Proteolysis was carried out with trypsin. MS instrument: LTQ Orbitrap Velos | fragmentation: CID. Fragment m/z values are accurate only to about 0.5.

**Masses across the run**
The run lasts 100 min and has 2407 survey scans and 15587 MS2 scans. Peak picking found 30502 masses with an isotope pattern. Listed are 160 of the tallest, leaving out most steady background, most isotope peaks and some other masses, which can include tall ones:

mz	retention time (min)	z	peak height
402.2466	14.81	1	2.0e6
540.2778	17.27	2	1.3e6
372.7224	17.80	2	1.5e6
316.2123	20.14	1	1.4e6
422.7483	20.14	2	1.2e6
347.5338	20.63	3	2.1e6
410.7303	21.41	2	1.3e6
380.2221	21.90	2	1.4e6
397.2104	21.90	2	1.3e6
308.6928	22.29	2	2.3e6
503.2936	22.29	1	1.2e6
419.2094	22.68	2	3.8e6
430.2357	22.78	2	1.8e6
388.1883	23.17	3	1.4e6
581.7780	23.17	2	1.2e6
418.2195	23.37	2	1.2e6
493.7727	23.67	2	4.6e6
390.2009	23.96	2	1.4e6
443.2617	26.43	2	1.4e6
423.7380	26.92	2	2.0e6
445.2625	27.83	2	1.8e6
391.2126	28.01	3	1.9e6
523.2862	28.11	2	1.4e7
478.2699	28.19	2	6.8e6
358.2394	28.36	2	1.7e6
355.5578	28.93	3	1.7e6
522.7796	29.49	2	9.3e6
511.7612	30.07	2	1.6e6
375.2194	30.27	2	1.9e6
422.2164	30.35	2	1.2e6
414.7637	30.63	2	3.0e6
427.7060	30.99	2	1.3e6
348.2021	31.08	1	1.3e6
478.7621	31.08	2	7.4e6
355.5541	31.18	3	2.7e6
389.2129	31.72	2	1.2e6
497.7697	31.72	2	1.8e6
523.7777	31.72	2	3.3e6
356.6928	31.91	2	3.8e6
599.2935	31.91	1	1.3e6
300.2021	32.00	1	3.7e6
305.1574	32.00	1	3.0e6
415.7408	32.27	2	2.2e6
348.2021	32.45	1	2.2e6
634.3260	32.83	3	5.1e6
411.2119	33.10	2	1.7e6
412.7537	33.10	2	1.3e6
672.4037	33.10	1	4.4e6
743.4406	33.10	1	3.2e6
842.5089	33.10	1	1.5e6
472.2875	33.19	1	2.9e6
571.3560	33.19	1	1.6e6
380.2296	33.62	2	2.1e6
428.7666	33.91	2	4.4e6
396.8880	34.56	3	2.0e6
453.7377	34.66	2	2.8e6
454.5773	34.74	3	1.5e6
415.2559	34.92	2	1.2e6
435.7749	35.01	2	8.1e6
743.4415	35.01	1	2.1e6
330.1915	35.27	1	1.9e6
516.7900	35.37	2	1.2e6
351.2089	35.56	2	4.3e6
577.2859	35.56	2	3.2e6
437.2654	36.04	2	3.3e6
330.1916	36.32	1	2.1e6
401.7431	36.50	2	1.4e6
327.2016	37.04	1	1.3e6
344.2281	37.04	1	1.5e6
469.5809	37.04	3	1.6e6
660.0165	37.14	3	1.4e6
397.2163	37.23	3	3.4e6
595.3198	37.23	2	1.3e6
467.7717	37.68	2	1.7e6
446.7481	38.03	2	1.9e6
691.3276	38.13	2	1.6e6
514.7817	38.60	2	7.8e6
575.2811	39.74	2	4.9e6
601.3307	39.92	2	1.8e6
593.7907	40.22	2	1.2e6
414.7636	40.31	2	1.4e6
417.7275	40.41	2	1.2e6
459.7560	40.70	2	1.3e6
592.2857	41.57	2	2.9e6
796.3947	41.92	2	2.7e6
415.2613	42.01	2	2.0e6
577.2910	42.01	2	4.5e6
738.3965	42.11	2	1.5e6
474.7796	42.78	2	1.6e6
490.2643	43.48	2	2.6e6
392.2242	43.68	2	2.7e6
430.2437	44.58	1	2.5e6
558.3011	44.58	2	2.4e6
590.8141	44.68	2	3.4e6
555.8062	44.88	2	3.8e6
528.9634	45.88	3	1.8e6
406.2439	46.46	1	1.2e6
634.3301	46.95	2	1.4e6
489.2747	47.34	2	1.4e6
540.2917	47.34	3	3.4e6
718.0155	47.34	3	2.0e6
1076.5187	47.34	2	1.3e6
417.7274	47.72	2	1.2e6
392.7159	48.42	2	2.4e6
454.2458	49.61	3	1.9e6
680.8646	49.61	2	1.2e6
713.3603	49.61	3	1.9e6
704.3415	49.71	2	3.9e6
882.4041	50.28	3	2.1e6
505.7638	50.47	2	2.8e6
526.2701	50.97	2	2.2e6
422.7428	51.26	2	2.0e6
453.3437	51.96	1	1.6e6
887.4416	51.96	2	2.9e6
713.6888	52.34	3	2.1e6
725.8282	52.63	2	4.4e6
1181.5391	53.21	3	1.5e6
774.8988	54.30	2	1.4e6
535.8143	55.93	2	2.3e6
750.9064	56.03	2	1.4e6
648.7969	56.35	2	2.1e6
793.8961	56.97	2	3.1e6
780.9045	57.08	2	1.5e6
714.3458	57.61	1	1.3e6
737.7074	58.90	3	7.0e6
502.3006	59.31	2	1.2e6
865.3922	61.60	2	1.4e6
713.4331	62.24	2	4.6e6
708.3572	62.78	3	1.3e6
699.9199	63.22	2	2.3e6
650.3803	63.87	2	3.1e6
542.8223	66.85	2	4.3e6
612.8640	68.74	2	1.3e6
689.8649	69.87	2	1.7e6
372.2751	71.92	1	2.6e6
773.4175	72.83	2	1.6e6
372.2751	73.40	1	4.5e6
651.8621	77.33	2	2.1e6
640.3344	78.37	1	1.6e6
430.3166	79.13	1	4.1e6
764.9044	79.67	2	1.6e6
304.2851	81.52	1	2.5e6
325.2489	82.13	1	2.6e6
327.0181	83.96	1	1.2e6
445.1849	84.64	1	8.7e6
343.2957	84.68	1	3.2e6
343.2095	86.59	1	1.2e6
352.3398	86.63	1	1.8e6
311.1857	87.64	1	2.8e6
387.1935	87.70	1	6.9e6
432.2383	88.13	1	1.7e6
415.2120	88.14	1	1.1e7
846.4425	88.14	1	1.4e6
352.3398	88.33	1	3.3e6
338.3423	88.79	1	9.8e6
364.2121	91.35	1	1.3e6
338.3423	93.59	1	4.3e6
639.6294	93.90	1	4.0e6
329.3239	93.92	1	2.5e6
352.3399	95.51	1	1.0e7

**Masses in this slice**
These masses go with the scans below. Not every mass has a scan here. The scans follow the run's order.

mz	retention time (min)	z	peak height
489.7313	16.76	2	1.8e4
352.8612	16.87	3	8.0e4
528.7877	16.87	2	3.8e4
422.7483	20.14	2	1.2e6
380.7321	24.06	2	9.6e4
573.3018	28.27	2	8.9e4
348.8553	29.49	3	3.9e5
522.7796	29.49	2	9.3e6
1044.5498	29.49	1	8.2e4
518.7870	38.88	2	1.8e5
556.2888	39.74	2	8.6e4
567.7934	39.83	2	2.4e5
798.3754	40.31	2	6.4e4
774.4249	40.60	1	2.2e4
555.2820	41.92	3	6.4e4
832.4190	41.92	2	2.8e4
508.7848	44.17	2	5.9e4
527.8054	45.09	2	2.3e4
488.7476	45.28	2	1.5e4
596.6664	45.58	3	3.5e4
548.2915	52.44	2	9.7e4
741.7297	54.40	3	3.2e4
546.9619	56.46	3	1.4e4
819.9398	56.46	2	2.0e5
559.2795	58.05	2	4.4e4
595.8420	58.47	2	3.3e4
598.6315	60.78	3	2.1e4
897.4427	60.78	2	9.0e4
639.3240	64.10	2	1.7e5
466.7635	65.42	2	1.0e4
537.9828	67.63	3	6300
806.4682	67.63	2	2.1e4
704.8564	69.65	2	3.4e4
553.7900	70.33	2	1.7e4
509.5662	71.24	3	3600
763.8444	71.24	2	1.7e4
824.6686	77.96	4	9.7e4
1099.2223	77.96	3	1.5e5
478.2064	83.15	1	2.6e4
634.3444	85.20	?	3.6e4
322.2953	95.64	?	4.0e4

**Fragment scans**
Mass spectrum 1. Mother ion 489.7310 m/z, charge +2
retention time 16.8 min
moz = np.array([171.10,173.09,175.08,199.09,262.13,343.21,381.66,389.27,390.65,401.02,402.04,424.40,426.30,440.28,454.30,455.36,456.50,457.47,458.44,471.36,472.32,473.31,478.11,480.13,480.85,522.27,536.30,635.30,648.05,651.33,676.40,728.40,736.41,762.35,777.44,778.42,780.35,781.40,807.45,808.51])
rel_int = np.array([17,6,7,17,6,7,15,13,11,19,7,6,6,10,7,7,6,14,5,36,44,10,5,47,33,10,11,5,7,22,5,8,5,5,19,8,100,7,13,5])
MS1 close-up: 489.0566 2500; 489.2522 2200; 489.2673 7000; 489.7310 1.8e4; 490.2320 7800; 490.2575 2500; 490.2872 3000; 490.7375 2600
Identified fragments:
| m/z | ion |
|---|---|
| 171.10 | a2 |
| 175.08 | y1 |
| 199.09 | b2 |
| 381.66 | y6-H2O^2+ |
| 390.65 | y6^2+ |
| 440.28 | y7^2+ or b4-NH3 |
| 480.85 | prec-H2O^2+ |
| 522.27 | y4 |
| 651.33 | y5 |
| 762.35 | y6-H2O |
| 780.35 | y6 |
| 781.40 | y6 isotope |
Sequence: VVEEEM[Oxidation]AR
How sure: near certain, 99%

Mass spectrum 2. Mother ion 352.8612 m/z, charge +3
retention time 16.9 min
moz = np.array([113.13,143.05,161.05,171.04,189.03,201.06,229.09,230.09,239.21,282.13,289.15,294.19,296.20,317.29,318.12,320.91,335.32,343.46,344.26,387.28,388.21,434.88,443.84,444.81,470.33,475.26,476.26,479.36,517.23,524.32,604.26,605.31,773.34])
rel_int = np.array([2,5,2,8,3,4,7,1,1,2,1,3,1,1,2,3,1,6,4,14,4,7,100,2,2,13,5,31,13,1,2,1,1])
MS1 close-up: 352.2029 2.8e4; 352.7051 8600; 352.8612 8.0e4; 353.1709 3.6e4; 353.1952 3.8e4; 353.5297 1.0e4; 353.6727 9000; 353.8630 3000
Identified fragments:
| m/z | ion |
|---|---|
| 143.05 | a2 |
| 171.04 | b2 |
| 294.19 | y5^2+ |
| 387.28 | y7^2+ |
| 434.88 | y8-H2O^2+ |
| 443.84 | y8^2+ |
| 479.36 | y9^2+ |
| 773.34 | y7 |
Sequence: VALGETHTTK
How sure: very likely, 90%

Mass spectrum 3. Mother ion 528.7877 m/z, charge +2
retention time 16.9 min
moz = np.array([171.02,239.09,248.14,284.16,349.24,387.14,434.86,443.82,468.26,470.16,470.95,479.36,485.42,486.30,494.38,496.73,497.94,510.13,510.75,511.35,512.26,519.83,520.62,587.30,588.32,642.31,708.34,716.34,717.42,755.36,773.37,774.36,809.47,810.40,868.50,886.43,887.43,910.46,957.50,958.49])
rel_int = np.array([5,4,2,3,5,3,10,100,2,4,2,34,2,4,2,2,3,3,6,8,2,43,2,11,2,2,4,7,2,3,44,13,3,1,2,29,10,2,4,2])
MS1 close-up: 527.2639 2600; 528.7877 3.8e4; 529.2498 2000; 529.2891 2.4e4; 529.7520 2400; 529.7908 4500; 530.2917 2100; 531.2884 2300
Same neutral mass as scan 2, at another charge and at about the same time. Shared peaks include scan 2's b2, y7, y7^2+, y8^2+ and y9^2+.
Identified fragments:
| m/z | ion |
|---|---|
| 171.02 | b2 |
| 248.14 | y2 |
| 284.16 | b3 |
| 349.24 | y3 |
| 387.14 | y7^2+ |
| 434.86 | y8-H2O^2+ |
| 443.82 | y8^2+ |
| 470.16 | b5 |
| 479.36 | y9^2+ |
| 486.30 | y4 |
| 519.83 | prec-H2O^2+ |
| 587.30 | y5 |
| 588.32 | y5 isotope |
| 708.34 | b7 |
| 716.34 | y6 |
| 717.42 | y6 isotope |
| 755.36 | y7-H2O |
| 773.37 | y7 |
| 774.36 | y7 isotope |
| 809.47 | b8 |
| 810.40 | b8 isotope |
| 868.50 | y8-H2O |
| 886.43 | y8 |
| 887.43 | y8 isotope |
| 910.46 | b9 |
| 957.50 | y9 |
| 958.49 | y9 isotope |
Sequence: VALGETHTTK
How sure: near certain, 99%

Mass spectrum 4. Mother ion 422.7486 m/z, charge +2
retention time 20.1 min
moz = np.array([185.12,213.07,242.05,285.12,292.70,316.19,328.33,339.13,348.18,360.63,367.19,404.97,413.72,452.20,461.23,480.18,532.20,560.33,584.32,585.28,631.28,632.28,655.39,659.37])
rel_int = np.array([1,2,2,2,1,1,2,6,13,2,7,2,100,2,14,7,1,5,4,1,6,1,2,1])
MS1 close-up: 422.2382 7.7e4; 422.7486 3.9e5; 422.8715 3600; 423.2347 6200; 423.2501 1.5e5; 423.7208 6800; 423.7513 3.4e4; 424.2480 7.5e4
Identified fragments:
| m/z | ion |
|---|---|
| 348.18 | y3 |
| 367.19 | b4-NH3 |
| 413.72 | prec-H2O^2+ |
| 461.23 | y4 |
| 480.18 | b5-NH3 |
| 560.33 | y5 |
| 584.32 | b6 |
| 585.28 | b6 isotope |
Sequence: QGVVISNK
How sure: near certain, 99%

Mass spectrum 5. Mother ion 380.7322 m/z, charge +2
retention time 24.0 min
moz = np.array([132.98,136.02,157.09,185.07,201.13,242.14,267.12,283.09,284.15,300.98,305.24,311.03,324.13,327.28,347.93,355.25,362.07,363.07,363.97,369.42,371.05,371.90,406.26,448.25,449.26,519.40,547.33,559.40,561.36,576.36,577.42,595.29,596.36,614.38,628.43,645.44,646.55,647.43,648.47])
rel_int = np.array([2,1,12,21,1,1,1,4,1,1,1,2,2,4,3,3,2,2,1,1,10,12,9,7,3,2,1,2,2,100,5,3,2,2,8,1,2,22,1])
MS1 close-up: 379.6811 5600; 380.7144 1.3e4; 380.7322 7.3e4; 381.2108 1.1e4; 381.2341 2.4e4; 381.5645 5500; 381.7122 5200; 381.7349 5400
Identified fragments:
| m/z | ion |
|---|---|
| 157.09 | a2 |
| 185.07 | b2 |
| 305.24 | y3 |
| 327.28 | a4 |
| 355.25 | b4 |
| 371.90 | prec-H2O^2+ |
| 406.26 | y4 |
| 519.40 | y5 |
| 559.40 | y6-NH3 |
| 576.36 | y6 |
| 577.42 | y6 isotope |
| 614.38 | b7 |
| 647.43 | y7 |
| 648.47 | y7 isotope |
Sequence: IAGITASK
How sure: very likely, 95%

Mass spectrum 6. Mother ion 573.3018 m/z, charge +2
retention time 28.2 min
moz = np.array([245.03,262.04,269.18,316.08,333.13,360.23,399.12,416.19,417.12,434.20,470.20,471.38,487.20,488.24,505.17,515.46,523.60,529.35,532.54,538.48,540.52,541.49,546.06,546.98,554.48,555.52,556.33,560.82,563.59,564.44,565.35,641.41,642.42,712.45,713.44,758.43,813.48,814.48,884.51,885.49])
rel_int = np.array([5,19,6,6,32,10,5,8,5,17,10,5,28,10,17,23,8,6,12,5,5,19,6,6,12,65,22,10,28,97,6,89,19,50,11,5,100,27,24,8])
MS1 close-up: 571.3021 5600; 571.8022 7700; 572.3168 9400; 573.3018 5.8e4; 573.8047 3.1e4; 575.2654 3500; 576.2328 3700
Identified fragments:
| m/z | ion |
|---|---|
| 245.03 | b2-NH3 |
| 262.04 | b2 |
| 316.08 | b3-NH3 |
| 333.13 | b3 |
| 360.23 | y3 |
| 416.19 | b4-H2O |
| 434.20 | b4 |
| 487.20 | b5-H2O |
| 488.24 | b5-H2O isotope |
| 505.17 | b5 |
| 564.44 | prec-H2O^2+ |
| 641.41 | y6 |
| 642.42 | y6 isotope |
| 712.45 | y7 |
| 713.44 | y7 isotope |
| 758.43 | a8 |
| 813.48 | y8 |
| 814.48 | y8 isotope |
| 884.51 | y9 |
| 885.49 | y9 isotope |
Sequence: M[Oxidation]NATAPAINVK
How sure: near certain, 99%

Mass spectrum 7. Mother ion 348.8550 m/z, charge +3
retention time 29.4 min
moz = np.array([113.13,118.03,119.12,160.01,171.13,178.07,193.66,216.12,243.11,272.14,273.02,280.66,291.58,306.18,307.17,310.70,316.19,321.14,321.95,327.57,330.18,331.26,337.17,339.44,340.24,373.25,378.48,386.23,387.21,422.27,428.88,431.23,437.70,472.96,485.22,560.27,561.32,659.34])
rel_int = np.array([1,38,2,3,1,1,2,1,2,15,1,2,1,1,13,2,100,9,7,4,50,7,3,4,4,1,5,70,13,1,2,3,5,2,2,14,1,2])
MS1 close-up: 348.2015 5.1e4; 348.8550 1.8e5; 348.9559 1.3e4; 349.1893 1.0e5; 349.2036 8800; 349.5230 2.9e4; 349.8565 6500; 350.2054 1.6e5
Identified fragments:
| m/z | ion |
|---|---|
| 171.13 | b2 |
| 243.11 | y4^2+ |
| 272.14 | y2 |
| 280.66 | b5^2+ |
| 321.14 | b6-H2O^2+ |
| 330.18 | b6^2+ |
| 386.23 | y3 |
| 428.88 | y7-H2O^2+ |
| 431.23 | b4 |
| 437.70 | y7^2+ |
| 485.22 | y4 |
| 560.27 | b5 |
| 561.32 | b5 isotope |
| 659.34 | b6 |
Sequence: VAIM[Oxidation]EVNPR
How sure: near certain, 99%

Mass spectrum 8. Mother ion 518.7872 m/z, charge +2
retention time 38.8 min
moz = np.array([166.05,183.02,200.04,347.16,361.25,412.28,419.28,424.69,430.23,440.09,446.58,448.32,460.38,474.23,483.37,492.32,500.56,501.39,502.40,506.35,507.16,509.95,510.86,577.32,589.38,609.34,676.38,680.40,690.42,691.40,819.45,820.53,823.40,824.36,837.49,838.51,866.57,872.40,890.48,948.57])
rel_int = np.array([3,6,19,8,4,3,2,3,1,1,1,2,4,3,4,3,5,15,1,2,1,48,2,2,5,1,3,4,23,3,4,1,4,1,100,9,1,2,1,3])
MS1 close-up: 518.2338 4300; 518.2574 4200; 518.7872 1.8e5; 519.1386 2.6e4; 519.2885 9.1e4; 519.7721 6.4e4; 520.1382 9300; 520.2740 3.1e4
Identified fragments:
| m/z | ion |
|---|---|
| 183.02 | b2-NH3 |
| 200.04 | b2 |
| 347.16 | b3 |
| 361.25 | y3 |
| 430.23 | b4-H2O |
| 460.38 | y4 |
| 483.37 | y8^2+ |
| 509.95 | prec-H2O^2+ |
| 577.32 | b5 |
| 589.38 | y5 |
| 676.38 | b6 |
| 690.42 | y6 |
| 691.40 | y6 isotope |
| 819.45 | y7-H2O |
| 837.49 | y7 |
| 838.51 | y7 isotope |
| 872.40 | b8-H2O |
| 890.48 | b8 |
| 948.57 | y8-NH3 |
Sequence: AQFTEVTIK
How sure: near certain, 99%

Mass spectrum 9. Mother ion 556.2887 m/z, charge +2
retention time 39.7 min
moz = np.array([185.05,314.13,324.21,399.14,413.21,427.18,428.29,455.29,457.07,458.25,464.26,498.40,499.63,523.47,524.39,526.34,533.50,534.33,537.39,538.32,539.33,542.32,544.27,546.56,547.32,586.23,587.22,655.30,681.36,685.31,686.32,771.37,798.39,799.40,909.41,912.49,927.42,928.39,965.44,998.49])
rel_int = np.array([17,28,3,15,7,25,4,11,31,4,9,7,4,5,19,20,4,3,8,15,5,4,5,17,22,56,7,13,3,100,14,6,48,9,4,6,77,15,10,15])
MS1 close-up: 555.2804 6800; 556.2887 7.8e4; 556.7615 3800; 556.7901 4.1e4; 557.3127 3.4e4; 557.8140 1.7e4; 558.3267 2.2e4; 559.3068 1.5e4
Identified fragments:
| m/z | ion |
|---|---|
| 185.05 | b2 |
| 314.13 | b3 |
| 427.18 | b4 |
| 428.29 | b4 isotope |
| 455.29 | y7-H2O^2+ |
| 457.07 | y3 |
| 458.25 | y3 isotope |
| 464.26 | y7^2+ |
| 498.40 | a5 |
| 526.34 | b5 |
| 547.32 | prec-H2O^2+ |
| 586.23 | y4 |
| 587.22 | y4 isotope |
| 655.30 | b6 |
| 685.31 | y5 |
| 686.32 | y5 isotope |
| 798.39 | y6 |
| 799.40 | y6 isotope |
| 909.41 | y7-H2O |
| 927.42 | y7 |
| 928.39 | y7 isotope |
| 965.44 | b8 |
| 998.49 | y8 |
Sequence: IAEIVEYM[Oxidation]K
How sure: near certain, 99%

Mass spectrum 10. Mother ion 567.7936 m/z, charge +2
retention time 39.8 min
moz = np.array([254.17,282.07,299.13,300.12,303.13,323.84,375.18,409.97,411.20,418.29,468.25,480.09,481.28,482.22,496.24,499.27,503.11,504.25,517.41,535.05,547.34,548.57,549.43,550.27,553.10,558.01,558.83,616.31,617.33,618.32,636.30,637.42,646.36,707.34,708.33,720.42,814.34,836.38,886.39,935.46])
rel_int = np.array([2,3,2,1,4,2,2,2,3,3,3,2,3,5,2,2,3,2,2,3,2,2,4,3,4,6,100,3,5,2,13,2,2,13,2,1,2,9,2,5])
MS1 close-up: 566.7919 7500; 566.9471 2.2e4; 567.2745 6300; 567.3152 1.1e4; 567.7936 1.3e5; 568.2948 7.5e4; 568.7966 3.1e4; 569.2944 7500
Identified fragments:
| m/z | ion |
|---|---|
| 282.07 | b3-NH3 |
| 303.13 | y3 |
| 411.20 | b4-NH3 |
| 418.29 | y4 |
| 468.25 | y9^2+ |
| 481.28 | b5-H2O |
| 482.22 | b5-NH3 |
| 499.27 | b5 |
| 558.83 | prec-H2O^2+ |
| 636.30 | y6 |
| 637.42 | y6 isotope |
| 707.34 | y7 |
| 708.33 | y7 isotope |
| 814.34 | b8-H2O |
| 836.38 | y8 |
| 935.46 | y9 |
Sequence: QAVEAAFDGVK
How sure: near certain, 99%

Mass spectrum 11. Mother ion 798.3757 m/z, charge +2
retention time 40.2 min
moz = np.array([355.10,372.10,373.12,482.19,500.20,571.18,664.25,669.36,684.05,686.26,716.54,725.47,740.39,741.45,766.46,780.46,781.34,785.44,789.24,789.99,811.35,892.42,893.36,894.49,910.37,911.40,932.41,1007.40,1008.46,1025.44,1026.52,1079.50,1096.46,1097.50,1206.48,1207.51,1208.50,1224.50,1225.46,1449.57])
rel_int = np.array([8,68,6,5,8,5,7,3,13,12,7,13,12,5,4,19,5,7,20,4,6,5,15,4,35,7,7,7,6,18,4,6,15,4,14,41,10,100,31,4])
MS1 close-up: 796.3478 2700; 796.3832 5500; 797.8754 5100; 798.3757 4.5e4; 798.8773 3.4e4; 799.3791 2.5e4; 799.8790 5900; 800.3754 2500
Identified fragments:
| m/z | ion |
|---|---|
| 355.10 | y3-NH3 |
| 372.10 | y3 |
| 373.12 | y3 isotope |
| 482.19 | y4-H2O |
| 500.20 | y4 |
| 571.18 | y5 |
| 664.25 | b5 |
| 669.36 | y6-NH3 |
| 686.26 | y6 |
| 725.47 | b12^2+ or y12-H2O^2+ |
| 785.44 | y7 |
| 789.24 | prec-H2O^2+ |
| 811.35 | b6 |
| 892.42 | b7-H2O |
| 893.36 | b7-NH3 |
| 894.49 | b7-NH3 isotope |
| 910.37 | b7 |
| 911.40 | b7 isotope |
| 932.41 | y8 |
| 1007.40 | b8-H2O |
| 1025.44 | b8 |
| 1026.52 | b8 isotope |
| 1079.50 | b9-NH3 |
| 1096.46 | b9 |
| 1097.50 | b9 isotope |
| 1206.48 | b10-H2O |
| 1207.51 | b10-NH3 |
| 1208.50 | b10-NH3 isotope |
| 1224.50 | b10 |
| 1225.46 | b10 isotope |
Sequence: QRESYFVDAQPQQ
How sure: near certain, 99%

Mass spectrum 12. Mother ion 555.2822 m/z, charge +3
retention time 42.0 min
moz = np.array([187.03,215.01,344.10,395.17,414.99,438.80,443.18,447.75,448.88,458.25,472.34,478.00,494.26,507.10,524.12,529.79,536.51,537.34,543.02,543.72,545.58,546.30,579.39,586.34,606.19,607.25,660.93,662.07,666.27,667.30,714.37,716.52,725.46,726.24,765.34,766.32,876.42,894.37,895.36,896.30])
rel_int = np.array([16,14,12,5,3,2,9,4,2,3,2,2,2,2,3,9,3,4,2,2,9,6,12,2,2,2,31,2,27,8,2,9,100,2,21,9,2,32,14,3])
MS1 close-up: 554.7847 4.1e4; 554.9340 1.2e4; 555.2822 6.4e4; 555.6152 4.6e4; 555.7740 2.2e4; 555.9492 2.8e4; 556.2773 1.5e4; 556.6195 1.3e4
Identified fragments:
| m/z | ion |
|---|---|
| 187.03 | a2 |
| 215.01 | b2 |
| 344.10 | b3 |
| 414.99 | y7^2+ |
| 458.25 | y4 |
| 472.34 | y8^2+ |
| 507.10 | b4 |
| 529.79 | y9^2+ |
| 579.39 | y10^2+ |
| 586.34 | y5 |
| 606.19 | b5 |
| 660.93 | y11^2+ |
| 714.37 | y6 |
| 716.52 | y12-H2O^2+ |
| 725.46 | y12^2+ |
Sequence: DVEYVDDNKQGIIR
How sure: near certain, 99%

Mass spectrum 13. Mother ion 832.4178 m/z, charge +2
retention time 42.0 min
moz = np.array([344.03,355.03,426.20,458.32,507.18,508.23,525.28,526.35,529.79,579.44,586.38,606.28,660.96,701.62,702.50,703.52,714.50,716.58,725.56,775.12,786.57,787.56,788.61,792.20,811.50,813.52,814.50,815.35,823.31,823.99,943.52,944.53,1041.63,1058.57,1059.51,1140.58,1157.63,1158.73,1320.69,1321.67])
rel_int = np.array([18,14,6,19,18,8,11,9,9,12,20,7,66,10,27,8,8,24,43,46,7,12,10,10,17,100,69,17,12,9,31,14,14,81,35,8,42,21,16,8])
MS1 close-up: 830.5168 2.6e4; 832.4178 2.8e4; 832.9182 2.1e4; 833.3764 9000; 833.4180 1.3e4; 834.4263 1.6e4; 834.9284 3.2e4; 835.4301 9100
The same neutral mass as scan 12, at another charge and at about the same time. The peaks in common include scan 12's b5, y4, y5, y6, y9^2+, y10^2+, y11^2+ and y12^2+.
Identified fragments:
| m/z | ion |
|---|---|
| 344.03 | b3 |
| 458.32 | y4 |
| 507.18 | b4 |
| 508.23 | b4 isotope |
| 529.79 | y9^2+ |
| 579.44 | y10^2+ |
| 586.38 | y5 |
| 606.28 | b5 |
| 660.96 | y11^2+ |
| 714.50 | y6 |
| 716.58 | y12-H2O^2+ |
| 725.56 | y12^2+ |
| 775.12 | y13^2+ |
| 811.50 | y7-NH3 |
| 823.31 | prec-H2O^2+ |
| 943.52 | y8 |
| 944.53 | y8 isotope |
| 1041.63 | y9-NH3 |
| 1058.57 | y9 |
| 1059.51 | y9 isotope |
| 1140.58 | y10-NH3 |
| 1157.63 | y10 |
| 1158.73 | y10 isotope |
| 1320.69 | y11 |
| 1321.67 | y11 isotope |
Sequence: DVEYVDDNKQGIIR
How sure: near certain, 99%

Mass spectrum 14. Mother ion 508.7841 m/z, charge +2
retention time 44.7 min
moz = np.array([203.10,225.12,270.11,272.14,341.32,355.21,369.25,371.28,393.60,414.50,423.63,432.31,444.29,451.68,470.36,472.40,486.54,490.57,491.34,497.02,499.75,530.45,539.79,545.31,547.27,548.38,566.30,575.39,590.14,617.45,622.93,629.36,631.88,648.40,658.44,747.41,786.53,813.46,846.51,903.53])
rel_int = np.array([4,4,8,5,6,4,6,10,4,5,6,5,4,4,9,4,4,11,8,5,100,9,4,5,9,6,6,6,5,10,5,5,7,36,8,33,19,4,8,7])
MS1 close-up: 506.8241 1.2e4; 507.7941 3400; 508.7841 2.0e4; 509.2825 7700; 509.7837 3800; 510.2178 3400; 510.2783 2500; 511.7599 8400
Identified fragments:
| m/z | ion |
|---|---|
| 270.11 | b3 |
| 341.32 | a4 |
| 369.25 | b4 |
| 432.31 | y4 |
| 470.36 | b5 |
| 499.75 | prec-H2O^2+ |
| 547.27 | y5 |
| 648.40 | y6 |
| 747.41 | y7 |
| 813.46 | b8 |
| 846.51 | y8 |
| 903.53 | y9 |
Sequence: LGVVTDLDGK
How sure: near certain, 99%

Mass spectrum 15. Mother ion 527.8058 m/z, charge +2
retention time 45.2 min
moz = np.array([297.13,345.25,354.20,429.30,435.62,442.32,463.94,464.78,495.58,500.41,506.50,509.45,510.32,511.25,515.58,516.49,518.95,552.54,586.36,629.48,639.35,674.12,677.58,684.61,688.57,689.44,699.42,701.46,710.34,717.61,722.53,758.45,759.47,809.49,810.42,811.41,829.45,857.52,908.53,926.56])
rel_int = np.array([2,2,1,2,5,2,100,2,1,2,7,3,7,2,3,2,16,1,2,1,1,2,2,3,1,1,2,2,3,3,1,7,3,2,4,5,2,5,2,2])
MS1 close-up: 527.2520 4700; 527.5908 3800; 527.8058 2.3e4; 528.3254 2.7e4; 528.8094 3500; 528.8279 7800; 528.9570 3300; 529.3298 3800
Identified fragments:
| m/z | ion |
|---|---|
| 463.94 | y9^2+ |
| 518.95 | prec-H2O^2+ |
| 701.46 | y6 |
| 710.34 | b8 |
| 758.45 | y7 |
| 759.47 | y7 isotope |
| 811.41 | y8-H2O |
Sequence: GAPAGWVAVVK
How sure: near certain, 99%

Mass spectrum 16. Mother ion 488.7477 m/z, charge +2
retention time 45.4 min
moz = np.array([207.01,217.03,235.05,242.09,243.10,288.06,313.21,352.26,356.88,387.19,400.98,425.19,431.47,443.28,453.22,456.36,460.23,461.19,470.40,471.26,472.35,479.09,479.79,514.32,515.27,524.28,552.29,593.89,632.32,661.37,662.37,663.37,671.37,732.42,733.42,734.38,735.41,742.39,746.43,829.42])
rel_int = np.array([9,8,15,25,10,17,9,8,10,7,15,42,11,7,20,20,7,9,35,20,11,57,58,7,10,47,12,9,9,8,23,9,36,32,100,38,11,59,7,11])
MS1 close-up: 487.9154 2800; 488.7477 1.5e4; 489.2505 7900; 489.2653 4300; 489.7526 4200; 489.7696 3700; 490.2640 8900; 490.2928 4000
Identified fragments:
| m/z | ion |
|---|---|
| 207.01 | a2 |
| 217.03 | b2-H2O |
| 235.05 | b2 |
| 288.06 | b3-H2O |
| 425.19 | y3 |
| 453.22 | b4 |
| 479.79 | prec-H2O^2+ |
| 524.28 | y4 |
| 552.29 | b5 |
| 671.37 | y5 |
| 742.39 | y6 |
| 829.42 | y7 |
Sequence: FSAFVSYR
How sure: near certain, 99%

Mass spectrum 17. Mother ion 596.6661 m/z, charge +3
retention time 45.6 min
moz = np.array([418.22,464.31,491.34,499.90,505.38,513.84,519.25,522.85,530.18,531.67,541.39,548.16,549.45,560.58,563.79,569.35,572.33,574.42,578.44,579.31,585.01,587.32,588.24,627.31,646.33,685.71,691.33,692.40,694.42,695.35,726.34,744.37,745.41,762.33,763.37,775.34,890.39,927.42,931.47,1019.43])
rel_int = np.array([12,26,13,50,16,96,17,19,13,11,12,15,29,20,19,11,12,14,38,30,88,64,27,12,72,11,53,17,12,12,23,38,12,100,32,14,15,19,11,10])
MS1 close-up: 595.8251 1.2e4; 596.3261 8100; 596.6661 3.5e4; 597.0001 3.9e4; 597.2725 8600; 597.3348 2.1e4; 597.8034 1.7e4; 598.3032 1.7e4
Identified fragments:
| m/z | ion |
|---|---|
| 418.22 | y4 |
| 464.31 | b9^2+ |
| 513.84 | b10^2+ |
| 519.25 | y5 |
| 522.85 | y11-H2O^2+ |
| 531.67 | y11^2+ |
| 549.45 | b11^2+ |
| 572.33 | y6-H2O or y12-H2O^2+ |
| 627.31 | b6 |
| 685.71 | b14^2+ |
| 691.33 | y7 |
| 692.40 | y7 isotope |
| 726.34 | b7 |
| 744.37 | y8-H2O |
| 745.41 | y8-H2O isotope |
| 762.33 | y8 |
| 763.37 | y8 isotope |
| 927.42 | b9 |
Sequence: ANKAELVSNVATATGLTK
How sure: very likely, 90%

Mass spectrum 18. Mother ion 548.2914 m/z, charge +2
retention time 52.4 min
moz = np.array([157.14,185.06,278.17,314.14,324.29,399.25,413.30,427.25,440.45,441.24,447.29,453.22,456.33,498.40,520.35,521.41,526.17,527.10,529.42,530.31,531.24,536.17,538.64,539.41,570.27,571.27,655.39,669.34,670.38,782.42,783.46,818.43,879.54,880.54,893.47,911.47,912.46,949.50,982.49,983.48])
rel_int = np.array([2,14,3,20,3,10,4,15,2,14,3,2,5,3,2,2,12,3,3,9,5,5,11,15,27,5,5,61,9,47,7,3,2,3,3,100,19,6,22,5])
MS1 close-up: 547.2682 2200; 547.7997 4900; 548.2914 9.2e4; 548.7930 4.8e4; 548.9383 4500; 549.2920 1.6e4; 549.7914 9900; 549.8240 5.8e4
Compared with scan 9, the neutral mass is about 15.99 Da lighter. Shared peaks include that scan's b2, b3, b4 and b6. Shifted by that mass: scan 9's b8 to 949.50, y3 to 441.24, y4 to 570.27, y5 to 669.34, y6 to 782.42.
Identified fragments:
| m/z | ion |
|---|---|
| 157.14 | a2 |
| 185.06 | b2 |
| 278.17 | y2 |
| 314.14 | b3 |
| 399.25 | a4 |
| 427.25 | b4 |
| 441.24 | y3 |
| 447.29 | y7-H2O^2+ |
| 456.33 | y7^2+ |
| 498.40 | a5 |
| 539.41 | prec-H2O^2+ |
| 570.27 | y4 |
| 571.27 | y4 isotope |
| 655.39 | b6 |
| 669.34 | y5 |
| 670.38 | y5 isotope |
| 782.42 | y6 |
| 783.46 | y6 isotope |
| 818.43 | b7 |
| 893.47 | y7-H2O |
| 911.47 | y7 |
| 912.46 | y7 isotope |
| 949.50 | b8 |
| 982.49 | y8 |
| 983.48 | y8 isotope |
Sequence: IAEIVEYMK
How sure: near certain, 99%

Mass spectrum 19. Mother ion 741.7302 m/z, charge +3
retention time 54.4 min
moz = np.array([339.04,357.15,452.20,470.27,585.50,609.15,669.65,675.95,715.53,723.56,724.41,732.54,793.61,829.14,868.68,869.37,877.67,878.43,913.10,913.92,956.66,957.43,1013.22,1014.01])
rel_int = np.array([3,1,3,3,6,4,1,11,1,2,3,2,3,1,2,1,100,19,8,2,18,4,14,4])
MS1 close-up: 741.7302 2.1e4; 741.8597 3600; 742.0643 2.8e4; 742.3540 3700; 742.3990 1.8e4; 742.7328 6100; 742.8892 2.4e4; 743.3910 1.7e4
Identified fragments:
| m/z | ion |
|---|---|
| 452.20 | b5-H2O |
| 470.27 | b5 |
| 675.95 | y19^3+ |
| 724.41 | b15^2+ |
| 793.61 | y14^2+ |
| 868.68 | y16-H2O^2+ |
| 877.67 | y16^2+ |
| 913.10 | y17^2+ |
| 956.66 | y18^2+ |
| 1013.22 | y19^2+ |
Sequence: VVISAPAGNDLPTIVYNTNHK
How sure: very likely, 90%

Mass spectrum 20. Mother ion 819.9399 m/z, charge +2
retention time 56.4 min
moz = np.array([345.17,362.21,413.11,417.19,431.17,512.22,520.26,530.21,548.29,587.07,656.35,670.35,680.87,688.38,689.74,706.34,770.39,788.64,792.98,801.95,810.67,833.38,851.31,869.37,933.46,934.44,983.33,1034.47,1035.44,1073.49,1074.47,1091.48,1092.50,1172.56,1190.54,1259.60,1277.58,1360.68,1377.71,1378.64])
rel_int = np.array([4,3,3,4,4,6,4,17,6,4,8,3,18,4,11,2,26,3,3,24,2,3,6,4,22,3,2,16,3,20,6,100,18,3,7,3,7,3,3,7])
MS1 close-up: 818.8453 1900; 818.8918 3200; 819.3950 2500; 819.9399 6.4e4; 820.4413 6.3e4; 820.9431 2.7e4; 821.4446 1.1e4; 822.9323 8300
Identified fragments:
| m/z | ion |
|---|---|
| 345.17 | y3 |
| 362.21 | b3 |
| 431.17 | b4-H2O |
| 520.26 | a5 |
| 530.21 | b5-H2O |
| 548.29 | b5 |
| 656.35 | y6 |
| 680.87 | y13-H2O^2+ |
| 688.38 | b7-H2O |
| 689.74 | y13^2+ |
| 706.34 | b7 |
| 770.39 | y7 |
| 851.31 | b8-H2O |
| 869.37 | b8 |
| 933.46 | y8 |
| 934.44 | y8 isotope |
| 983.33 | b9 |
| 1034.47 | y9 |
| 1035.44 | y9 isotope |
| 1073.49 | y10-H2O |
| 1091.48 | y10 |
| 1092.50 | y10 isotope |
| 1172.56 | y11-H2O |
| 1190.54 | y11 |
| 1259.60 | y12-H2O |
| 1360.68 | y13-H2O |
| 1377.71 | b13-H2O |
Sequence: FITSVGTYNPLTTPK
How sure: near certain, 99%

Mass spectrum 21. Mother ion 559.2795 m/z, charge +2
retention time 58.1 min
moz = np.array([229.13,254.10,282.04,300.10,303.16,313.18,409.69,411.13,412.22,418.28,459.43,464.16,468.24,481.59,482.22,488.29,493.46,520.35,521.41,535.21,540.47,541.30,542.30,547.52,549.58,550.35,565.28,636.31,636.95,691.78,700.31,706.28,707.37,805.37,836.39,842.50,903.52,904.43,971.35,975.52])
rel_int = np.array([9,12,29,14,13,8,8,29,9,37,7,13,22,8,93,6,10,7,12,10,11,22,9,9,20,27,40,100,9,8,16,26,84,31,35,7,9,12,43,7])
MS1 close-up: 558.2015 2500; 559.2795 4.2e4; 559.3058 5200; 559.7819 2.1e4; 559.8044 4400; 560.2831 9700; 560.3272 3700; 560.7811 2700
Compared with scan 10, this peptide measures about 17.03 Da lighter. Recurring here: scan 10's y3, y4, y6, y7, y8 and y9^2+. Moved by the same mass: that scan's b5 to 482.22.
Identified fragments:
| m/z | ion |
|---|---|
| 229.13 | y2-NH3 |
| 254.10 | a3 |
| 282.04 | b3 |
| 303.16 | y3 |
| 409.69 | y8-H2O^2+ |
| 411.13 | b4 |
| 412.22 | b4 isotope |
| 418.28 | y4 |
| 459.43 | y9-H2O^2+ |
| 464.16 | b5-H2O |
| 468.24 | y9^2+ |
| 482.22 | b5 |
| 535.21 | b6-H2O |
| 550.35 | prec-H2O^2+ |
| 565.28 | y5 |
| 636.31 | y6 |
| 700.31 | b7 |
| 707.37 | y7 |
| 836.39 | y8 |
| 971.35 | b10 |
Sequence: [Gln->pyro-Glu]-QAVEAAFDGVK
How sure: near certain, 99%

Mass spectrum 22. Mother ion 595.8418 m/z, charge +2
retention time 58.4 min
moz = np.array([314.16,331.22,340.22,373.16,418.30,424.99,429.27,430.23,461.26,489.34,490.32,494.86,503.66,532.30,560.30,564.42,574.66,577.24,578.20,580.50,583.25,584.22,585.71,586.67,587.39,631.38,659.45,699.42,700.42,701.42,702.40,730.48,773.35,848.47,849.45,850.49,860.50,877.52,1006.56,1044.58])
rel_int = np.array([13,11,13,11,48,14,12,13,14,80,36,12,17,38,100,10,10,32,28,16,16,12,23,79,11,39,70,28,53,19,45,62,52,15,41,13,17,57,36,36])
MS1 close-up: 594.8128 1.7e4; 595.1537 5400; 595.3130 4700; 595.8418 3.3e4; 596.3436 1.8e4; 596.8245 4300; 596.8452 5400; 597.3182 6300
Identified fragments:
| m/z | ion |
|---|---|
| 314.16 | b3 |
| 331.22 | y3 |
| 418.30 | y4 |
| 430.23 | y9-H2O^2+ |
| 461.26 | b4 |
| 489.34 | y5 |
| 490.32 | y5 isotope |
| 494.86 | y10-H2O^2+ |
| 532.30 | b5 |
| 560.30 | y6 |
| 586.67 | prec-H2O^2+ |
| 631.38 | b6 |
| 659.45 | y7 |
| 702.40 | b7 |
| 730.48 | y8 |
| 773.35 | b8 |
| 860.50 | b9 |
| 877.52 | y9 |
| 1006.56 | y10 |
| 1044.58 | b11 |
Sequence: ALEFAVAASALK
How sure: near certain, 99%

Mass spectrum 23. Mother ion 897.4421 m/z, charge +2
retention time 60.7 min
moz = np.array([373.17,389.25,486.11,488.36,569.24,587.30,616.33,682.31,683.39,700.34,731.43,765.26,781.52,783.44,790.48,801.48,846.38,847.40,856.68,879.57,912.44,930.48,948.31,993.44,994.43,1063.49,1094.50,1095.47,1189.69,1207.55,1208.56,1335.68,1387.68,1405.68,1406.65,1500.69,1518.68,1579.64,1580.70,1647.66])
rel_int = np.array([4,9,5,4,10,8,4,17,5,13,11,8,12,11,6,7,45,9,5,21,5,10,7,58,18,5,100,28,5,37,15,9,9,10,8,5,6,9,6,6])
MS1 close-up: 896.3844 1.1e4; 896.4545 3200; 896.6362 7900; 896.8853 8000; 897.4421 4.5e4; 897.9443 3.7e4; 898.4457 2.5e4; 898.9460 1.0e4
Identified fragments:
| m/z | ion |
|---|---|
| 389.25 | y3 |
| 488.36 | y4 |
| 569.24 | b5-H2O |
| 587.30 | b5 |
| 616.33 | y5 |
| 682.31 | b6-H2O |
| 700.34 | b6 |
| 731.43 | y6 |
| 781.52 | y13-H2O^2+ |
| 783.44 | b7-H2O |
| 790.48 | y13^2+ |
| 801.48 | b7 |
| 846.38 | y7 |
| 847.40 | y7 isotope |
| 930.48 | b8-H2O |
| 948.31 | b8 |
| 993.44 | y8 |
| 994.43 | y8 isotope |
| 1063.49 | b9 |
| 1094.50 | y9 |
| 1095.47 | y9 isotope |
| 1189.69 | y10-H2O |
| 1207.55 | y10 |
| 1208.56 | y10 isotope |
| 1335.68 | y11 |
| 1387.68 | b12-H2O |
| 1405.68 | b12 |
| 1406.65 | b12 isotope |
| 1500.69 | b13-H2O |
| 1518.68 | b13 |
| 1579.64 | y13 |
| 1580.70 | y13 isotope |
| 1647.66 | b14 |
Sequence: TIDEQLTFDDQVIEK
How sure: near certain, 99%

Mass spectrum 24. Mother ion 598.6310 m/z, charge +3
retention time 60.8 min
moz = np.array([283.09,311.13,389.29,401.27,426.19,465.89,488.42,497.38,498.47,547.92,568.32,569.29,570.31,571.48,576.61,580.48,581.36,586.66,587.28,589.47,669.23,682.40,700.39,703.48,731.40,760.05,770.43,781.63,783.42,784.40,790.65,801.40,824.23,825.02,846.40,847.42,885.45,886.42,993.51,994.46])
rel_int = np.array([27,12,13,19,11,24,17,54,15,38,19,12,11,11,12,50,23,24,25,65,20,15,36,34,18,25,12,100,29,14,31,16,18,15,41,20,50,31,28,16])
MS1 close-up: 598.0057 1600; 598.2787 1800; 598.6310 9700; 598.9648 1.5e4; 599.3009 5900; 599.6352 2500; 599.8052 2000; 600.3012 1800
Same neutral mass as scan 23, at another charge and at about the same time. Recurring here: that scan's b5, b6, b7, y3, y6, y7, y8 and y13^2+.
Identified fragments:
| m/z | ion |
|---|---|
| 389.29 | y3 |
| 401.27 | b7^2+ |
| 465.89 | b8-H2O^2+ |
| 488.42 | y4 or y8-H2O^2+ |
| 497.38 | y8^2+ |
| 547.92 | y9^2+ |
| 587.28 | b5 |
| 682.40 | b6-H2O |
| 700.39 | b6 |
| 703.48 | b12^2+ |
| 731.40 | y6 |
| 760.05 | b13^2+ |
| 783.42 | b7-H2O |
| 784.40 | b7-H2O isotope |
| 790.65 | y13^2+ |
| 801.40 | b7 |
| 846.40 | y7 |
| 847.42 | y7 isotope |
| 993.51 | y8 |
| 994.46 | y8 isotope |
Sequence: TIDEQLTFDDQVIEK
How sure: near certain, 99%

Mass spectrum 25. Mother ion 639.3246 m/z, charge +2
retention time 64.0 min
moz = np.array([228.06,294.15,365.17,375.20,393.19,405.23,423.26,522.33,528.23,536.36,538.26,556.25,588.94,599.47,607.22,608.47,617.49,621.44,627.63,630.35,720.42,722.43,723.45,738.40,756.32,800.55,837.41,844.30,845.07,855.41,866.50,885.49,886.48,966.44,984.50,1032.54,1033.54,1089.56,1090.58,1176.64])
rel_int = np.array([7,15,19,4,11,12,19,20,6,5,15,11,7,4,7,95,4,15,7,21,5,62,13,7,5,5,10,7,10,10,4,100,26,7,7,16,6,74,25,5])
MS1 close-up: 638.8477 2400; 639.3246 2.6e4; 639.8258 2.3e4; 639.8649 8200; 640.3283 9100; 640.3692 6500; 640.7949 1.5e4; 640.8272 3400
Identified fragments:
| m/z | ion |
|---|---|
| 228.06 | b3-H2O |
| 294.15 | y2 |
| 365.17 | a4 |
| 375.20 | b4-H2O |
| 393.19 | b4 |
| 405.23 | y3-H2O |
| 423.26 | y3 |
| 522.33 | y4 |
| 528.23 | a5 |
| 536.36 | y9-H2O^2+ |
| 538.26 | b5-H2O |
| 556.25 | b5 |
| 588.94 | y10^2+ |
| 617.49 | y5-H2O |
| 630.35 | prec-H2O^2+ |
| 722.43 | y6 |
| 723.45 | y6 isotope |
| 738.40 | b7-H2O |
| 756.32 | b7 |
| 837.41 | b8-H2O |
| 855.41 | b8 |
| 885.49 | y7 |
| 886.48 | y7 isotope |
| 966.44 | b9-H2O |
| 984.50 | b9 |
| 1032.54 | y8 |
| 1033.54 | y8 isotope |
| 1089.56 | y9 |
| 1090.58 | y9 isotope |
| 1176.64 | y10 |
Sequence: TSGFYSLVEFK
How sure: near certain, 99%

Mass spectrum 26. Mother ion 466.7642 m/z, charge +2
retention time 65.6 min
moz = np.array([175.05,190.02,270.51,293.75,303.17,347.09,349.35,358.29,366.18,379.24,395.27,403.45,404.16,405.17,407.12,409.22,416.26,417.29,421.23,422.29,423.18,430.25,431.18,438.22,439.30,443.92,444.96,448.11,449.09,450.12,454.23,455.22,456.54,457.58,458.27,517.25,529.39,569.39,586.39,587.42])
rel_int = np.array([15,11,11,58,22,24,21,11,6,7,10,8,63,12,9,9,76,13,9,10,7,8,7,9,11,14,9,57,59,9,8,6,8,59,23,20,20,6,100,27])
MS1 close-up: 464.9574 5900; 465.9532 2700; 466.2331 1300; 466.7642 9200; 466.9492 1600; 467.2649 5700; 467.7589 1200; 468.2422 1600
Identified fragments: none made
Sequence: unidentified

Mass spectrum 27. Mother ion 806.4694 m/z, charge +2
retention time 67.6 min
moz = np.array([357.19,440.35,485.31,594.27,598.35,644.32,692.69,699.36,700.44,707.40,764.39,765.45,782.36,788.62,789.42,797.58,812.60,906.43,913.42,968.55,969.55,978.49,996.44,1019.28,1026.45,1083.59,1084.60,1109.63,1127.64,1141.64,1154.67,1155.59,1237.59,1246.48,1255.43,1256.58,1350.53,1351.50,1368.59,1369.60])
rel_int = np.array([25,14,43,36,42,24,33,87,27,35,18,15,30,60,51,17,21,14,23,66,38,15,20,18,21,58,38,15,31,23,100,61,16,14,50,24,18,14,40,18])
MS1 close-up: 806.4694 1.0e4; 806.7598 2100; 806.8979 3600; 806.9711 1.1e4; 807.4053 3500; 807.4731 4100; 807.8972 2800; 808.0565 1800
Identified fragments:
| m/z | ion |
|---|---|
| 357.19 | y3 |
| 440.35 | b5-H2O |
| 485.31 | y4 |
| 598.35 | y5 |
| 644.32 | b7 |
| 699.36 | y6 |
| 700.44 | y6 isotope |
| 782.36 | b9-H2O |
| 797.58 | prec-H2O^2+ |
| 812.60 | y7 |
| 913.42 | b10 |
| 968.55 | y9 |
| 969.55 | y9 isotope |
| 996.44 | b11-H2O |
| 1083.59 | y10 |
| 1084.60 | y10 isotope |
| 1109.63 | b12-H2O |
| 1127.64 | b12 |
| 1154.67 | y11 |
| 1155.59 | y11 isotope |
| 1237.59 | b13-H2O |
| 1368.59 | b14 |
| 1369.60 | b14 isotope |
Sequence: ISASVADGVLTIQLPK
How sure: near certain, 99%

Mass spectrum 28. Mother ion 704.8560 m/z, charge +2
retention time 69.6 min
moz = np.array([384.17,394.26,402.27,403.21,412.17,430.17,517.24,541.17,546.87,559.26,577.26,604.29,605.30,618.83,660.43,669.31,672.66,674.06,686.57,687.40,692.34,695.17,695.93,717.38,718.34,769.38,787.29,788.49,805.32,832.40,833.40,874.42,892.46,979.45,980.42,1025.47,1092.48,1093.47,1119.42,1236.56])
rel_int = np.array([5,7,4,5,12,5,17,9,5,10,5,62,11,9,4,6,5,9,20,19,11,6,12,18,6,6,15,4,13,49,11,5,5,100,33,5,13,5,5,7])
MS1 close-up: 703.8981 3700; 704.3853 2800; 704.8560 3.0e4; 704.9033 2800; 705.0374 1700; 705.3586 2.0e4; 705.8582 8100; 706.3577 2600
Identified fragments:
| m/z | ion |
|---|---|
| 402.27 | a5 |
| 403.21 | y3 |
| 412.17 | b5-H2O |
| 430.17 | b5 |
| 517.24 | y4 |
| 546.87 | y9^2+ |
| 559.26 | b6-H2O |
| 577.26 | b6 |
| 604.29 | y5 |
| 605.30 | y5 isotope |
| 618.83 | y11^2+ |
| 660.43 | y12-H2O^2+ |
| 669.31 | y12^2+ |
| 692.34 | b7 |
| 695.93 | prec-H2O^2+ |
| 717.38 | y6 |
| 718.34 | y6 isotope |
| 787.29 | b8-H2O |
| 805.32 | b8 |
| 832.40 | y7 |
| 833.40 | y7 isotope |
| 874.42 | b9-H2O |
| 892.46 | b9 |
| 979.45 | y8 |
| 980.42 | y8 isotope |
| 1092.48 | y9 |
| 1093.47 | y9 isotope |
| 1119.42 | b11 |
| 1236.56 | y11 |
Sequence: ATGSIFDISNLDR
How sure: near certain, 99%

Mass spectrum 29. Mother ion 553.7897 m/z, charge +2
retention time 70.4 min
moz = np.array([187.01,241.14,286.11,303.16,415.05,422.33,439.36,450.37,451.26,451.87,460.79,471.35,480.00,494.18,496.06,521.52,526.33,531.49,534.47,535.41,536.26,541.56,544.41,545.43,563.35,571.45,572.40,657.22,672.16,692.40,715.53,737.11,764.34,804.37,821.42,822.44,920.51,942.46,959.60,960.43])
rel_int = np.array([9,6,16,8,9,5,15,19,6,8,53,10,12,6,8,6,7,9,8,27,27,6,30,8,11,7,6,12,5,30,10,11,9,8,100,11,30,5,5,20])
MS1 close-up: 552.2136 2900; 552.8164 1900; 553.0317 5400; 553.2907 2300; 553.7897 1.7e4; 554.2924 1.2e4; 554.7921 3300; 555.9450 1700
Identified fragments:
| m/z | ion |
|---|---|
| 187.01 | b2 |
| 286.11 | b3 |
| 303.16 | y3 |
| 415.05 | b4 |
| 450.37 | y4 |
| 451.26 | y4 isotope |
| 451.87 | y8-H2O^2+ |
| 460.79 | y8^2+ |
| 526.33 | b5-H2O |
| 563.35 | y5 |
| 657.22 | b6 |
| 692.40 | y6 |
| 821.42 | y7 |
| 822.44 | y7 isotope |
| 920.51 | y8 |
| 942.46 | b9-H2O |
| 960.43 | b9 |
Sequence: N[Deamidated]AVEEIFGVK
How sure: near certain, 99%

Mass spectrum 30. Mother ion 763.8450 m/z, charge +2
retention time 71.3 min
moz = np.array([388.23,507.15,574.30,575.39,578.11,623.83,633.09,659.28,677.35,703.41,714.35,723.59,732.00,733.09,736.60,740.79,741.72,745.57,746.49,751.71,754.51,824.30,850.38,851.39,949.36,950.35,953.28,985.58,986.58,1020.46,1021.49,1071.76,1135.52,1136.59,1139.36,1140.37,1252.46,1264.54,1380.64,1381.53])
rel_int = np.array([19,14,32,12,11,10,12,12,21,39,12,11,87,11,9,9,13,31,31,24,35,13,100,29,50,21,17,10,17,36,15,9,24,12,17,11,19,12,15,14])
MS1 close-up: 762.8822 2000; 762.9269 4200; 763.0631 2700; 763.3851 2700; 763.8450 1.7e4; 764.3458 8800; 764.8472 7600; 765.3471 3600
Identified fragments:
| m/z | ion |
|---|---|
| 388.23 | y3 |
| 507.15 | b4 |
| 574.30 | y4 |
| 575.39 | y4 isotope |
| 578.11 | b5 |
| 623.83 | y10-H2O^2+ |
| 633.09 | y10^2+ |
| 659.28 | b6-H2O |
| 677.35 | b6 |
| 703.41 | y5 |
| 754.51 | prec-H2O^2+ |
| 824.30 | b7 |
| 850.38 | y6 |
| 851.39 | y6 isotope |
| 949.36 | y7 |
| 950.35 | y7 isotope |
| 953.28 | b8 |
| 1020.46 | y8 |
| 1021.49 | y8 isotope |
| 1135.52 | y9 |
| 1136.59 | y9 isotope |
| 1139.36 | b9 |
| 1140.37 | b9 isotope |
| 1252.46 | b10 |
| 1264.54 | y10 |
| 1380.64 | b11 |
| 1381.53 | b11 isotope |
Sequence: FDEDAVM[Oxidation]EWLQK
How sure: near certain, 99%

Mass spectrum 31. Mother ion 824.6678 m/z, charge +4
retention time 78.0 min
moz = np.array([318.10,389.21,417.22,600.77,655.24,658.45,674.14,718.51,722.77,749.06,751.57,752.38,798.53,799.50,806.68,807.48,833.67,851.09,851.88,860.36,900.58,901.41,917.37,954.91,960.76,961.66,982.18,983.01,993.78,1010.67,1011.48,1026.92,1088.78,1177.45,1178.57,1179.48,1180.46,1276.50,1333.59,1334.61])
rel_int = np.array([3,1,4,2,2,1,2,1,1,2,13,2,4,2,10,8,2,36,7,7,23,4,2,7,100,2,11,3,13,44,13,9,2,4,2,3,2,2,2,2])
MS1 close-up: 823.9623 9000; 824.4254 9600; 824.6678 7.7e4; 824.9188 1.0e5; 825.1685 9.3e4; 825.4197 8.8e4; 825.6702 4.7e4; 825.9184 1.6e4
Identified fragments:
| m/z | ion |
|---|---|
| 318.10 | b3 |
| 417.22 | b4 |
| 655.24 | y18^3+ |
| 674.14 | y19^3+ |
| 751.57 | y14^2+ |
| 798.53 | b16^2+ |
| 851.09 | y16^2+ |
| 860.36 | y25^3+ |
| 900.58 | y17^2+ |
| 960.76 | y28^3+ |
| 982.18 | y18^2+ or b20-H2O^2+ |
| 993.78 | y29^3+ |
| 1010.67 | y19^2+ |
| 1026.92 | y30^3+ |
| 1177.45 | b12 |
| 1178.57 | b12 isotope |
| 1276.50 | b13 |
| 1333.59 | b14 |
Sequence: AFVVPGFTDADGVGYVAQGEGVLTVIEN[Deamidated]GEKR
How sure: likely, 75%

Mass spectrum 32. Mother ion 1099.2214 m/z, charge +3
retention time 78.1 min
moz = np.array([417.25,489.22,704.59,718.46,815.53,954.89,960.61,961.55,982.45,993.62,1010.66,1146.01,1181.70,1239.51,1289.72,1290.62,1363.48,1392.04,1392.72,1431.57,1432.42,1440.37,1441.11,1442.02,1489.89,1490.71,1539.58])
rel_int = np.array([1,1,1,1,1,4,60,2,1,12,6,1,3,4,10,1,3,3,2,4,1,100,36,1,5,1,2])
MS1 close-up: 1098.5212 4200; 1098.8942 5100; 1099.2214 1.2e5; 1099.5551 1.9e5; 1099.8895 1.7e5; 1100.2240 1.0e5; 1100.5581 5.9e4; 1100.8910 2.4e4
Identified fragments:
| m/z | ion |
|---|---|
| 417.25 | b4 |
| 718.46 | b7 |
| 960.61 | y28^3+ |
| 993.62 | y29^3+ |
| 1181.70 | y23^2+ |
| 1239.51 | y24^2+ |
| 1289.72 | y25^2+ |
| 1363.48 | y26^2+ |
| 1392.04 | y27^2+ |
| 1440.37 | y28^2+ |
| 1489.89 | y29^2+ |
Sequence: AFVVPGFTDADGVGYVAQGEGVLTVIEN[Deamidated]GEKR
How sure: likely, 70%
Competing matches: AFVVPGFTDADGVGYVAQ[Deamidated]GEGVLTVIENGEKR (long shot, 5%)

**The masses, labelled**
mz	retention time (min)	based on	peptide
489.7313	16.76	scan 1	VVEEEM[Oxidation]AR
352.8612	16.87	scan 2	VALGETHTTK
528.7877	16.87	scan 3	VALGETHTTK
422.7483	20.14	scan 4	QGVVISNK
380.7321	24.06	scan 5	IAGITASK
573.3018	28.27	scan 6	M[Oxidation]NATAPAINVK
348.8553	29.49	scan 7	VAIM[Oxidation]EVNPR
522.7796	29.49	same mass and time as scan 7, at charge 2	VAIM[Oxidation]EVNPR
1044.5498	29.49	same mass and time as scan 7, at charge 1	VAIM[Oxidation]EVNPR
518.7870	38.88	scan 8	AQFTEVTIK
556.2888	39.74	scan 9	IAEIVEYM[Oxidation]K
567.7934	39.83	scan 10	QAVEAAFDGVK
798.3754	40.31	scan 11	QRESYFVDAQPQQ
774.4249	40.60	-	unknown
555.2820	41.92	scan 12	DVEYVDDNKQGIIR
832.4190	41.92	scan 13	DVEYVDDNKQGIIR
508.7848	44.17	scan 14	LGVVTDLDGK
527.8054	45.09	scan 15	GAPAGWVAVVK
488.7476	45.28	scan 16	FSAFVSYR
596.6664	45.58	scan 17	ANKAELVSNVATATGLTK
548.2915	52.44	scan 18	IAEIVEYMK
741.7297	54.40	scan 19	VVISAPAGNDLPTIVYNTNHK
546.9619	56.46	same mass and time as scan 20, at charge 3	FITSVGTYNPLTTPK
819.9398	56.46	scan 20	FITSVGTYNPLTTPK
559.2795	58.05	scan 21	[Gln->pyro-Glu]-QAVEAAFDGVK
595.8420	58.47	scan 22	ALEFAVAASALK
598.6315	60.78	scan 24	TIDEQLTFDDQVIEK
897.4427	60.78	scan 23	TIDEQLTFDDQVIEK
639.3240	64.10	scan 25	TSGFYSLVEFK
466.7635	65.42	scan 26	unknown
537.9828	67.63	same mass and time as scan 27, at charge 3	ISASVADGVLTIQLPK
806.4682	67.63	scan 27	ISASVADGVLTIQLPK
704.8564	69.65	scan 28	ATGSIFDISNLDR
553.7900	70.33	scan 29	N[Deamidated]AVEEIFGVK
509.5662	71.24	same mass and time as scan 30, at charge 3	FDEDAVM[Oxidation]EWLQK
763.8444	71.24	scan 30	FDEDAVM[Oxidation]EWLQK
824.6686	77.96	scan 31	AFVVPGFTDADGVGYVAQGEGVLTVIEN[Deamidated]GEKR (uncertain)
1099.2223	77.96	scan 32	AFVVPGFTDADGVGYVAQGEGVLTVIEN[Deamidated]GEKR (uncertain)
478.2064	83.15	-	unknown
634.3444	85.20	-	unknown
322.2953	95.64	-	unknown